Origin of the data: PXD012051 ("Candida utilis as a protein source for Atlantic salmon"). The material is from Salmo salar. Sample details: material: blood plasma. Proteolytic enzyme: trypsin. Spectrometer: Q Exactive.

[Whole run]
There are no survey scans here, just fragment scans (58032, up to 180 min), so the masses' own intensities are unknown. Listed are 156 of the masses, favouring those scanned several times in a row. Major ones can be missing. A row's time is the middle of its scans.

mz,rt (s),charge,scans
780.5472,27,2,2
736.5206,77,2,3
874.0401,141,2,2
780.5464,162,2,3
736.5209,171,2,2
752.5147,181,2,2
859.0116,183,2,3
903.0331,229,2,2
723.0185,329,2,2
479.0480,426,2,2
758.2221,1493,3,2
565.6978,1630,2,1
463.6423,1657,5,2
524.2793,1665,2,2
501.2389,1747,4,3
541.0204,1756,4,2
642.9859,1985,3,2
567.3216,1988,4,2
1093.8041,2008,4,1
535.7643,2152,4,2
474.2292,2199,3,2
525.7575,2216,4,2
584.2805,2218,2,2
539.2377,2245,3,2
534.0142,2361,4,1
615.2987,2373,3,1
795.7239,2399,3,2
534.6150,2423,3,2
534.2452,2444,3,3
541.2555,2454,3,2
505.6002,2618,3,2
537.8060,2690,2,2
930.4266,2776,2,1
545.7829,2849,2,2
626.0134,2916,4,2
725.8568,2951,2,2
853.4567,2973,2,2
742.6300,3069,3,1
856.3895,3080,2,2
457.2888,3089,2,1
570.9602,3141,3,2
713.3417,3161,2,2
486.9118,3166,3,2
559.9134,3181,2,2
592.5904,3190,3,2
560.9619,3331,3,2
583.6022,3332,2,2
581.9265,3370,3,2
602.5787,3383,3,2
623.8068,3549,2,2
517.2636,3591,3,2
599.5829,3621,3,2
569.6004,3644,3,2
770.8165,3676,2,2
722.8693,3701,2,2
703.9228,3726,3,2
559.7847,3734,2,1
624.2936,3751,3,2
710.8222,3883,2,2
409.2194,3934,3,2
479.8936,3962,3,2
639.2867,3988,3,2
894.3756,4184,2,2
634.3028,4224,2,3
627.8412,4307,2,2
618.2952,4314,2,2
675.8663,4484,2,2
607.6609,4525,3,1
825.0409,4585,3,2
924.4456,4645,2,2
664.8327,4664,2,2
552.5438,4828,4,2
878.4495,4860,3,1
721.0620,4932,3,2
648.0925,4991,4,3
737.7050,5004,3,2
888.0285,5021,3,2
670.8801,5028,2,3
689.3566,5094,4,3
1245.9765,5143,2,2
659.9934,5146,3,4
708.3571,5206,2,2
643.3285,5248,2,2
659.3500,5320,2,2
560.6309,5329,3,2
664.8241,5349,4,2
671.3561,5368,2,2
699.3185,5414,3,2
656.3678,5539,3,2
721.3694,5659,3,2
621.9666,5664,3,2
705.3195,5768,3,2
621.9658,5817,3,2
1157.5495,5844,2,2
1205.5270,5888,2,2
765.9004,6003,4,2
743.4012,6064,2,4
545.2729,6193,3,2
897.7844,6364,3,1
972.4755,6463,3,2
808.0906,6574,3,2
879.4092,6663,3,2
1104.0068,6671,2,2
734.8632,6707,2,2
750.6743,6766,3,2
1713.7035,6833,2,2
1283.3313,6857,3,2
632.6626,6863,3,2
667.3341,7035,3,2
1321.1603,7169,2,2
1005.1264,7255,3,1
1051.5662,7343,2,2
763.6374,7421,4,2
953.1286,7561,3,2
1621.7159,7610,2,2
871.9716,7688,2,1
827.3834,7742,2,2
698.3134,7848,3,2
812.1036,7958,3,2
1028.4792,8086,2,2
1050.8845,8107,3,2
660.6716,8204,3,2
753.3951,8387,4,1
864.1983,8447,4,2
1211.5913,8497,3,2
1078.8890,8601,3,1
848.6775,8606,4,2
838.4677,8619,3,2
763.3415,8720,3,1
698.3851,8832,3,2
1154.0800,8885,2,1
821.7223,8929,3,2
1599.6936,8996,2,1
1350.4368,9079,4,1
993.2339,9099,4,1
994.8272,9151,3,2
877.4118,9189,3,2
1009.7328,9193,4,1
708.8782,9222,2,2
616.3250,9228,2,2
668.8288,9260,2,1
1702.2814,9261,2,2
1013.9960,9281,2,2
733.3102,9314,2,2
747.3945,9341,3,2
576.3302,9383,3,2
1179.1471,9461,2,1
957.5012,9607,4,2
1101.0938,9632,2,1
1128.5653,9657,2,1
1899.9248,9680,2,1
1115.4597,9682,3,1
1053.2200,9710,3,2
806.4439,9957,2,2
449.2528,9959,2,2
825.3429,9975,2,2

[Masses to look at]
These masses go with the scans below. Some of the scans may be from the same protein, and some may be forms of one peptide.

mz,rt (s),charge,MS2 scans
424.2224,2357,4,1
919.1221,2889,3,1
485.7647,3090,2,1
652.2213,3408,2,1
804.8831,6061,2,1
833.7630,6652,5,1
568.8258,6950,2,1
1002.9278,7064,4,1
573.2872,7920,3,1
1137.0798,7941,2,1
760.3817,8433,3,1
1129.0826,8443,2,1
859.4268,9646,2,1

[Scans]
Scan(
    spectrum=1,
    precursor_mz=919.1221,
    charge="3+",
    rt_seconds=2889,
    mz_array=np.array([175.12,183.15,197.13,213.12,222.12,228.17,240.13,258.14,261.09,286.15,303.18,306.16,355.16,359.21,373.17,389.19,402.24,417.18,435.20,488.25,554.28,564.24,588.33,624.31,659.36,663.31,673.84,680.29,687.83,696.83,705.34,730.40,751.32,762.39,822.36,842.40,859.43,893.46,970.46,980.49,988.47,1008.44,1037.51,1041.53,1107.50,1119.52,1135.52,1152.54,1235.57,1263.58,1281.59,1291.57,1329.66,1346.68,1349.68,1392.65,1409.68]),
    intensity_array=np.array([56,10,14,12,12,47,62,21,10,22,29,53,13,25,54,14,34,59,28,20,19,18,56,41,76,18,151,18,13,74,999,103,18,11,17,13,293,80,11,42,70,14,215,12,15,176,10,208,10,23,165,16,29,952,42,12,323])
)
Best match: not identified

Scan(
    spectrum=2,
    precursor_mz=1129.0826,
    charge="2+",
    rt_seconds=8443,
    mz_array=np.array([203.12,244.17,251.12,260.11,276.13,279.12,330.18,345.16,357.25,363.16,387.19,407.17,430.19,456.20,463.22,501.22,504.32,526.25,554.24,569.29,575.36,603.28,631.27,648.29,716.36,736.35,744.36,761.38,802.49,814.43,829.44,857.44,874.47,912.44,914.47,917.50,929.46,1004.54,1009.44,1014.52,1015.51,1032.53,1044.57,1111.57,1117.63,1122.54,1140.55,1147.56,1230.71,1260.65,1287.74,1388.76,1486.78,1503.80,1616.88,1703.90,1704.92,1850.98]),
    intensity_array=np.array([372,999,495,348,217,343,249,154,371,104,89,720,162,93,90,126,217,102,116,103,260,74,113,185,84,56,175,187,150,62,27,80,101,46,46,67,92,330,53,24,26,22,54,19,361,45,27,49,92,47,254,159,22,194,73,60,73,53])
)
Best match: FMQFSLDTGIISDNIAFLPK
Assignment confidence: very strong, 99%
Protein: Lipocalin (LIPO, B5XCL8)
Annotation: 244.17: y2 +PK, 357.25: y3 +L, 504.32: y4 +F, 575.36: y5 +A, 802.49: y7 +NI, 917.50: y8 +D, 1004.54: y9 +S, 1117.63: y10 +I, 1230.71: y11 +I, 1287.74: y12 +G, 1388.76: y13 +T, 1503.80: y14 +D, 1616.88: y15 +L, 1703.90: y16 +S, 1850.98: y17 +F, 279.12: b2 +FM, 407.17: b3 +Q, 554.24: b4 +F, 1140.55: b10, 1486.78: y14-NH3, 736.35: b6-H2O, 1009.44: b9-H2O, 1122.54: b10-H2O, 251.12: a2, 526.25: a4, 260.11: internal MQ, 276.13: internal QF, 345.16: internal QFS-H2O, 363.16: internal QFS, 387.19: internal LDTG, 430.19: internal ISDN, 463.22: internal FSLD

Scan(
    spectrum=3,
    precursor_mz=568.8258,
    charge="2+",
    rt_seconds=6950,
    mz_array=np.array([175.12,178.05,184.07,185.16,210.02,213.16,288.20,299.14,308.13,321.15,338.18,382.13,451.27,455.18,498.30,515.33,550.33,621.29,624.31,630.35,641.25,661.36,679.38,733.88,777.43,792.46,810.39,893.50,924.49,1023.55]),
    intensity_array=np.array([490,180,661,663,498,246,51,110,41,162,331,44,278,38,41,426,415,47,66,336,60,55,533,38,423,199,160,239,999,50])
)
Best match: LVFFN[Deamidated]NLLR
Assignment confidence: very strong, 99%
Protein: Carboxypeptidase N subunit 2 (zgc:153913, A0A1S3QZ02)
Annotation: 175.12: y1 +R, 288.20: y2 +L, 515.33: y4 +NL, 630.35: y5 +N[Deamidated], 777.43: y6 +F, 924.49: y7 +F, 1023.55: y8 +V, 213.16: b2 +LV, 498.30: y4-NH3, 185.16: a2

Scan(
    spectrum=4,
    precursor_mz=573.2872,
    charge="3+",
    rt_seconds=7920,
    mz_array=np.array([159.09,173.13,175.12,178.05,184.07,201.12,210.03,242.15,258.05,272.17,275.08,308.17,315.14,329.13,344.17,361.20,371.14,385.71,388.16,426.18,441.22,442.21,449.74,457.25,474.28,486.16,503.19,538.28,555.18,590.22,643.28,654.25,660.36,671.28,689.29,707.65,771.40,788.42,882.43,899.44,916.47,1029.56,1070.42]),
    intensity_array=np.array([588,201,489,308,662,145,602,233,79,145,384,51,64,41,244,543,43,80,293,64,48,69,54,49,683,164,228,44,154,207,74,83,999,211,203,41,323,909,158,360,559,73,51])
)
Best match: C[Carbamidomethyl]NLDSVLQQWIWR
Assignment confidence: very strong, 99%
Protein: Uncharacterized protein LOC106587700 (LOC106587700, A0A1S3PVP1)
Annotation: 175.12: y1 +R, 361.20: y2 +W, 474.28: y3 +I, 660.36: y4 +W, 788.42: y5 +Q, 916.47: y6 +Q, 1029.56: y7 +L, 275.08: b2 +C[Carbamidomethyl]N, 388.16: b3 +L, 503.19: b4 +D, 590.22: b5 +S, 689.29: b6 +V, 344.17: y2-NH3, 457.25: y3-NH3, 771.40: y5-NH3, 899.44: y6-NH3, 258.05: b2-NH3, 371.14: b3-NH3, 486.16: b4-NH3, 671.28: b6-H2O, 242.15: internal LQ, 315.14: internal QW, 159.09: immonium W

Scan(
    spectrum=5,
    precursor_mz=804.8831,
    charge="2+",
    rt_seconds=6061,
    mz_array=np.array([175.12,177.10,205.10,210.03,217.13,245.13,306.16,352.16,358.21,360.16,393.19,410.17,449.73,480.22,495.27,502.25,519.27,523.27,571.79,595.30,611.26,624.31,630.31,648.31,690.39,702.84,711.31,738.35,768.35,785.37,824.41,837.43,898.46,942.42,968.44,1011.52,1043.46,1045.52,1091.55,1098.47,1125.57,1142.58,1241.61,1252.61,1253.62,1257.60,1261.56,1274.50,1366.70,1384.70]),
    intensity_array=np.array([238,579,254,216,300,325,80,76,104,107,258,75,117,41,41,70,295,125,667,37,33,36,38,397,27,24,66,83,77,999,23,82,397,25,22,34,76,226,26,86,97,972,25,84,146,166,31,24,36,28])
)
Best match: GFFDPFLHENVMR
Assignment confidence: very strong, 99%
Protein: Carboxypeptidase N subunit 2 (zgc:153913, A0A1S3QZ02)
Annotation: 175.12: y1 +R, 306.16: y2 +M, 519.27: y4 +NV, 648.31: y5 +E, 785.37: y6 +H, 393.19: y6 2+, 898.46: y7 +L, 449.73: y7 2+, 1045.52: y8 +F, 523.27: y8 2+, 1142.58: y9 +P, 571.79: y9 2+, 1257.60: y10 +D, 702.84: y11 2+ +F, 205.10: b2 +GF, 352.16: b3 +F, 711.31: b6 +DPF, 502.25: y4-NH3, 630.31: y5-H2O, 768.35: y6-NH3, 177.10: a2, 217.13: internal PF-CO, 245.13: internal PF, 358.21: internal PFL, 360.16: internal FDP, 410.17: internal FFD, 480.22: internal HENV, 495.27: internal PFLH, 624.31: internal PFLHE, 738.35: internal PFLHEN

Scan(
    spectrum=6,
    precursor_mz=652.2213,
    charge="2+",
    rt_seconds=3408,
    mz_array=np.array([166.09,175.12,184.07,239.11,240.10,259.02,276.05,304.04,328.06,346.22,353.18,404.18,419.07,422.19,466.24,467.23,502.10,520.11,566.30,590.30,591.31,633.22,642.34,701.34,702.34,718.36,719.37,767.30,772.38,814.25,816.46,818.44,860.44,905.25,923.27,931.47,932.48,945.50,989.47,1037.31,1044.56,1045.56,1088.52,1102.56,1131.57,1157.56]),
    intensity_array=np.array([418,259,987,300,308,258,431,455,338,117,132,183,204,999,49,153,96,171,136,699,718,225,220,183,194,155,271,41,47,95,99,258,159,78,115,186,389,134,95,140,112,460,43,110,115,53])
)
Best match: C[Pyro-carbamidomethyl]C[Carbamidomethyl]DTDKC[Carbamidomethyl]NTF
Assignment confidence: strong, 90%
Protein: CD59 glycoprotein (ly97.3, A0A1S3QTX5)
Annotation: 166.09: y1 +F, 304.04: b2 +C[Pyro-carbamidomethyl]C[Carbamidomethyl], 419.07: b3 +D, 520.11: b4 +T, 923.27: b7 +DKC[Carbamidomethyl], 1037.31: b8 +N, 767.30: y6-NH3, 502.10: b4-H2O, 905.25: b7-H2O, 276.05: a2

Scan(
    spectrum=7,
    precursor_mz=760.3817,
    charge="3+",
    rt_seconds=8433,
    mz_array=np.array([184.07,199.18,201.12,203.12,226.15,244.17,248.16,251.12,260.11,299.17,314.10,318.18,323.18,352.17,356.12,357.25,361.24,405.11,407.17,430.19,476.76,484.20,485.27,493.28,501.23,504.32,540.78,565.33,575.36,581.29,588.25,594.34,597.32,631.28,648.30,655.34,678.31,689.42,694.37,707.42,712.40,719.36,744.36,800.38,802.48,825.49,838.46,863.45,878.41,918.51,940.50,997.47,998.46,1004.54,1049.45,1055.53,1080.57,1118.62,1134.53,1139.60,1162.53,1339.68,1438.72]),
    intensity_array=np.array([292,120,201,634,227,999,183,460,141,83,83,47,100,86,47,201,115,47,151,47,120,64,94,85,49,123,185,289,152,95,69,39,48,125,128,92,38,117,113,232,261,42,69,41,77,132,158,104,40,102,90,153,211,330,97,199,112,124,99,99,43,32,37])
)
Against scan 2, this peptide measures about 21.97 Da heavier. Shared peaks include scan 2's b3, y2, y3, y4, y5, y7 and y9. Shifted by that mass: that scan's b10 to 1162.53.
Best match: FMQFSLDTGIISDNIAFLPK + a sodium ion in place of a proton (+21.982 Da) (site open)
Assignment confidence: strong, 90%
Protein: Lipocalin (LIPO, B5XCL8)
Annotation: 244.17: y2 +PK, 357.25: y3 +L, 504.32: y4 +F, 575.36: y5 +A, 802.48: y7 +NI, 1004.54: y9 +SD, 863.45: y16 2+, 407.17: b3 +FMQ, 1049.45: b9, 1162.53: b10 +I, 226.15: y2-H2O, 251.12: a2, 299.17: internal NIA, 430.19: internal ISDN

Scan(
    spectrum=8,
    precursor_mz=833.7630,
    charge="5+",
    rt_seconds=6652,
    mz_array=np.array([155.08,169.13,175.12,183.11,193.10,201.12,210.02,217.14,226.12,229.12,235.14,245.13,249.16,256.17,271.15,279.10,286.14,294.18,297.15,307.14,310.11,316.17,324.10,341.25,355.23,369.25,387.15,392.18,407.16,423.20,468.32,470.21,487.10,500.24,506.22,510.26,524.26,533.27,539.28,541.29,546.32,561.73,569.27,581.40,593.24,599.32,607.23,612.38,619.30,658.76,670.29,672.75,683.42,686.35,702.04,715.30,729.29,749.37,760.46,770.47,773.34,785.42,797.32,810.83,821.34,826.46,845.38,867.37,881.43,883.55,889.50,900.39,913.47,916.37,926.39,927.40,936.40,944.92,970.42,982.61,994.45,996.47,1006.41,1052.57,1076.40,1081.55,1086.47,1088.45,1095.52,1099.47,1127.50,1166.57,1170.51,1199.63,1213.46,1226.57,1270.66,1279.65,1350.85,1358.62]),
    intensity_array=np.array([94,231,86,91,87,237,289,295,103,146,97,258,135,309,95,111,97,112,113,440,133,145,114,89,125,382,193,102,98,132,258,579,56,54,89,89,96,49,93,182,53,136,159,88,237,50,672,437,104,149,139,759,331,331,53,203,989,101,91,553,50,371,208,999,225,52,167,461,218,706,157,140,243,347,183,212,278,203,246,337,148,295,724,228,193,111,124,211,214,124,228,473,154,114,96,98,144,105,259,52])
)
Best match: RNPWSC[Carbamidomethyl]DC[Carbamidomethyl]HMLYLYDYVAEHGHMVEDLSNVYC[Carbamidomethyl]K as its M+3 isotope
Assignment confidence: very strong, 99%
Protein: Carboxypeptidase N subunit 2 (zgc:153913, A0A1S3QZ02)
Annotation: 307.14: y2 +C[Carbamidomethyl]K, 470.21: y3 +Y, 569.27: y4 +V, 1127.50: y9, 1226.57: y10 +V, 944.92: y16 2+, 994.45: y17 2+ +V, 271.15: b2 +RN, 916.37: b7, 1076.40: b8 +C[Carbamidomethyl], 1213.46: b9 +H, 607.23: b9 2+, 672.75: b10 2+ +M, 729.29: b11 2+ +L, 810.83: b12 2+ +Y, 867.37: b13 2+ +L, 1006.41: b15 2+ +YD, 900.39: y15-H2O 2+, 936.40: y16-NH3 2+, 392.18: internal LYD

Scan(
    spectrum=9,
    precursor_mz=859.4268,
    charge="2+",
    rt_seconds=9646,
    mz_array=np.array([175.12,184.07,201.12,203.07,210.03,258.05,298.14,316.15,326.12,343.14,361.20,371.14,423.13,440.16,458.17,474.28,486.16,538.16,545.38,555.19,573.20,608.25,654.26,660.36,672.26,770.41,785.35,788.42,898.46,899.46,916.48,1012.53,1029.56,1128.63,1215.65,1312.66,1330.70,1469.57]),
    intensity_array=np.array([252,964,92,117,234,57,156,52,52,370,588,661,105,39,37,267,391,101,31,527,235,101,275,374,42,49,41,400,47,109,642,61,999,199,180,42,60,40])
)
The same neutral mass as scan 4, at another charge, but 29 min later. The peaks in common include that scan's y1, y2, y3, y4, y5, y6 and y7.
Best match: C[Carbamidomethyl]NLDSVLQQWIWR
Assignment confidence: very strong, 99%
Protein: Uncharacterized protein LOC106587700 (LOC106587700, A0A1S3PVP1)
Annotation: 175.12: y1 +R, 361.20: y2 +W, 474.28: y3 +I, 660.36: y4 +W, 788.42: y5 +Q, 916.48: y6 +Q, 1029.56: y7 +L, 1128.63: y8 +V, 1215.65: y9 +S, 1330.70: y10 +D, 899.46: y6-NH3, 1012.53: y7-NH3, 1312.66: y10-H2O, 770.41: y12-H2O 2+, 258.05: b2-NH3, 371.14: b3-NH3, 486.16: b4-NH3, 573.20: b5-NH3, 672.26: b6-NH3, 785.35: b7-NH3, 203.07: internal DS, 298.14: internal LDS-H2O, 316.15: internal LDS

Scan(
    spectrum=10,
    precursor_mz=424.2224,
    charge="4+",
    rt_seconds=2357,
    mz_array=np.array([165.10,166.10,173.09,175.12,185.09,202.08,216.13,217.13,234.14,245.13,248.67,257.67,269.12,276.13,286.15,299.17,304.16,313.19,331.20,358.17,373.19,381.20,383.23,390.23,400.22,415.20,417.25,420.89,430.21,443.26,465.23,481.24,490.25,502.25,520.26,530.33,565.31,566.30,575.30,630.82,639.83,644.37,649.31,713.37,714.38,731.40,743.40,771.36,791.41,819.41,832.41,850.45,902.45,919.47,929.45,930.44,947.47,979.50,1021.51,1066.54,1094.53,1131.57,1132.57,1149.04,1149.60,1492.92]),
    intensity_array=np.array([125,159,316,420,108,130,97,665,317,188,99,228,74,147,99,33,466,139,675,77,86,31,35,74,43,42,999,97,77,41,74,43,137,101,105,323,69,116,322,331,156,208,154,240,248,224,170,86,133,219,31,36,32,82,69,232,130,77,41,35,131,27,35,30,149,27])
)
Best match: ATPFQGLEERPHPSK
Assignment confidence: very strong, 99%
Protein: Carboxypeptidase N subunit 2 (zgc:153913, A0A1S3QZ02)
Annotation: 234.14: y2 +SK, 331.20: y3 +P, 166.10: y3 2+, 565.31: y5 +PH, 850.45: y7 +ER, 979.50: y8 +E, 490.25: y8 2+, 1149.60: y10 +GL, 575.30: y10 2+, 381.20: y13 4+ +PFQ, 173.09: b2 +AT, 216.13: y2-H2O, 313.19: y3-H2O, 481.24: y8-H2O 2+, 1132.57: y10-NH3, 566.30: y10-H2O 2+, 630.82: y11-NH3 2+, 299.17: internal QGL, 373.19: internal PFQ, 430.21: internal PFQG, 520.26: internal ERPH

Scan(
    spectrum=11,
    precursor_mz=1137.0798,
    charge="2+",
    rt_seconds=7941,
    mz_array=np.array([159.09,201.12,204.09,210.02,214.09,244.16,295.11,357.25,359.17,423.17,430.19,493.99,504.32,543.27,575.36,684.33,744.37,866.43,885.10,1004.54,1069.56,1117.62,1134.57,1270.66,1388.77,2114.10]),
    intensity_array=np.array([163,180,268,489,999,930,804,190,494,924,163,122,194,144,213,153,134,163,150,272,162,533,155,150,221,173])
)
Against scan 2, this peptide measures about 15.99 Da heavier. The peaks in common include scan 2's y2, y3, y4, y5, y9, y10 and y13. Moved by the same mass: that scan's b2 to 295.11, b3 to 423.17.
Best match: FM[Oxidation]QFSLDTGIISDNIAFLPK
Assignment confidence: strong, 90%
Protein: Lipocalin (LIPO, B5XCL8)
Annotation: 244.16: y2 +PK, 357.25: y3 +L, 504.32: y4 +F, 575.36: y5 +A, 1004.54: y9, 1117.62: y10 +I, 1388.77: y13 +TGI, 295.11: b2 +FM[Oxidation], 423.17: b3 +Q, 359.17: b3-CH4SO, 201.12: internal SL, 430.19: internal ISDN

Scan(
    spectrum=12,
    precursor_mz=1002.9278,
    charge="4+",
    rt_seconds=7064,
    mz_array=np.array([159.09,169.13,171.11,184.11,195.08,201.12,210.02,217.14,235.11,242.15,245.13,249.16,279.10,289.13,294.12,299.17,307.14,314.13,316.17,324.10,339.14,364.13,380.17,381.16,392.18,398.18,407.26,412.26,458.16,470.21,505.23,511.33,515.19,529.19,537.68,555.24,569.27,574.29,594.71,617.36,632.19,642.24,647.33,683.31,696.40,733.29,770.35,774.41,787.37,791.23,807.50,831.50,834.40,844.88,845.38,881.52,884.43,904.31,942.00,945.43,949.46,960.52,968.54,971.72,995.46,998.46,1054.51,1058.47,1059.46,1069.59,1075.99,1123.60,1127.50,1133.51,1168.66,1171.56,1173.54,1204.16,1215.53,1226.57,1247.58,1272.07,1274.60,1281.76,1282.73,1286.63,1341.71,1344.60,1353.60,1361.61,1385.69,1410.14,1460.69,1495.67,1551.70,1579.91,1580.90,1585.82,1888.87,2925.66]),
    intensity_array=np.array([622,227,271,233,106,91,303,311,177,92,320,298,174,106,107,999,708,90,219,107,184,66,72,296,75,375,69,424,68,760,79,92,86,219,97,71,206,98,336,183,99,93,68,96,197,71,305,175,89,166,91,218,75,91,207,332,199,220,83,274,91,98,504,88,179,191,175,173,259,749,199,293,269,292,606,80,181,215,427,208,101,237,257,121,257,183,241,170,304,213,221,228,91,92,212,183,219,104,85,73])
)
Best match: NPWSC[Carbamidomethyl]DC[Carbamidomethyl]HMLYLYDYVAEHGHMVEDLSNVYC[Carbamidomethyl]K as its M+3 isotope
Assignment confidence: strong, 90%
Protein: Carboxypeptidase N subunit 2 (zgc:153913, A0A1S3QZ02)
Annotation: 307.14: y2 +C[Carbamidomethyl]K, 470.21: y3 +Y, 569.27: y4 +V, 683.31: y5 +N, 770.35: y6 +S, 998.46: y8 +DL, 1127.50: y9 +E, 1226.57: y10 +V, 1551.70: y13 +GHM, 844.88: y14 2+ +H, 1075.99: y18 2+, 1133.51: y19 2+ +D, 398.18: b3 +NPW, 529.19: b8 2+, 594.71: b9 2+ +M, 289.13: y2-H2O, 1344.60: y22-NH3 2+, 195.08: b2-NH3, 380.17: b3-H2O, 381.16: b3-NH3, 642.24: b10-H2O 2+, 184.11: a2, 392.18: internal LYD, 159.09: immonium W, 845.38: y14 2+ 13C

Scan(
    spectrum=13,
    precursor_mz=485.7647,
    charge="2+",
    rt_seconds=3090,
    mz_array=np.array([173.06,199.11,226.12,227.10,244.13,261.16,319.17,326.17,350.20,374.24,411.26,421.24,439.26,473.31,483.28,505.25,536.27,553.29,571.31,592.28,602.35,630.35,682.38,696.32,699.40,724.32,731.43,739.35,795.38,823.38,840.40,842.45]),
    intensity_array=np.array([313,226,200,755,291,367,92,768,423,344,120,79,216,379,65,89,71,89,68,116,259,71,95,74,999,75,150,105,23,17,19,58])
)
Best match: DGVPEVLNK
Assignment confidence: very strong, 99%
Protein: Lipocalin (LIPO, B5XCL8)
Annotation: 261.16: y2 +NK, 374.24: y3 +L, 473.31: y4 +V, 602.35: y5 +E, 699.40: y6 +P, 350.20: y6 2+, 173.06: b2 +DG, 682.38: y6-NH3, 244.13: a3, 199.11: internal PE-CO, 227.10: internal PE, 326.17: internal VPE, 439.26: internal PEVL, 553.29: internal PEVLN

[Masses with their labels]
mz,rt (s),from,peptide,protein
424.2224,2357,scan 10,ATPFQGLEERPHPSK,Carboxypeptidase N subunit 2 (A0A1S3QZ02)
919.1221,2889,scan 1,unassigned,-
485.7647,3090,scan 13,DGVPEVLNK,LIPO
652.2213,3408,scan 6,C[Pyro-carbamidomethyl]C[Carbamidomethyl]DTDKC[Carbamidomethyl]NTF,ly97.3
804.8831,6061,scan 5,GFFDPFLHENVMR,Carboxypeptidase N subunit 2 (A0A1S3QZ02)
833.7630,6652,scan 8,RNPWSC[Carbamidomethyl]DC[Carbamidomethyl]HMLYLYDYVAEHGHMVEDLSNVYC[Carbamidomethyl]K as its M+3 isotope,Carboxypeptidase N subunit 2 (A0A1S3QZ02)
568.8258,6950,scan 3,LVFFN[Deamidated]NLLR,Carboxypeptidase N subunit 2 (A0A1S3QZ02)
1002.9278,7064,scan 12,NPWSC[Carbamidomethyl]DC[Carbamidomethyl]HMLYLYDYVAEHGHMVEDLSNVYC[Carbamidomethyl]K as its M+3 isotope,Carboxypeptidase N subunit 2 (A0A1S3QZ02)
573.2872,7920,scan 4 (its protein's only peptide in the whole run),C[Carbamidomethyl]NLDSVLQQWIWR,Uncharacterized protein LOC106587700 (A0A1S3PVP1) (rests on one peptide)
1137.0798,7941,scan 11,FM[Oxidation]QFSLDTGIISDNIAFLPK,LIPO
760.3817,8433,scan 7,FMQFSLDTGIISDNIAFLPK with a sodium ion in place of a proton (+21.982 Da) (unlocalised),LIPO
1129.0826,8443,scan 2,FMQFSLDTGIISDNIAFLPK,LIPO
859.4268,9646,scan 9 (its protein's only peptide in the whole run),C[Carbamidomethyl]NLDSVLQQWIWR,Uncharacterized protein LOC106587700 (A0A1S3PVP1) (rests on one peptide)

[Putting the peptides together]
- Scans 2, 7, 11 and 13: 2 peptides of Lipocalin (LIPO, B5XCL8). These scans cover residues 131-139 and 155-174 of its 181 residues.
- Scans 3, 5, 8, 10 and 12: 5 peptides of Carboxypeptidase N subunit 2 (zgc:153913, A0A1S3QZ02). These scans cover residues 83-91, 382-394, 397-429 and 459-473 of its 532 residues.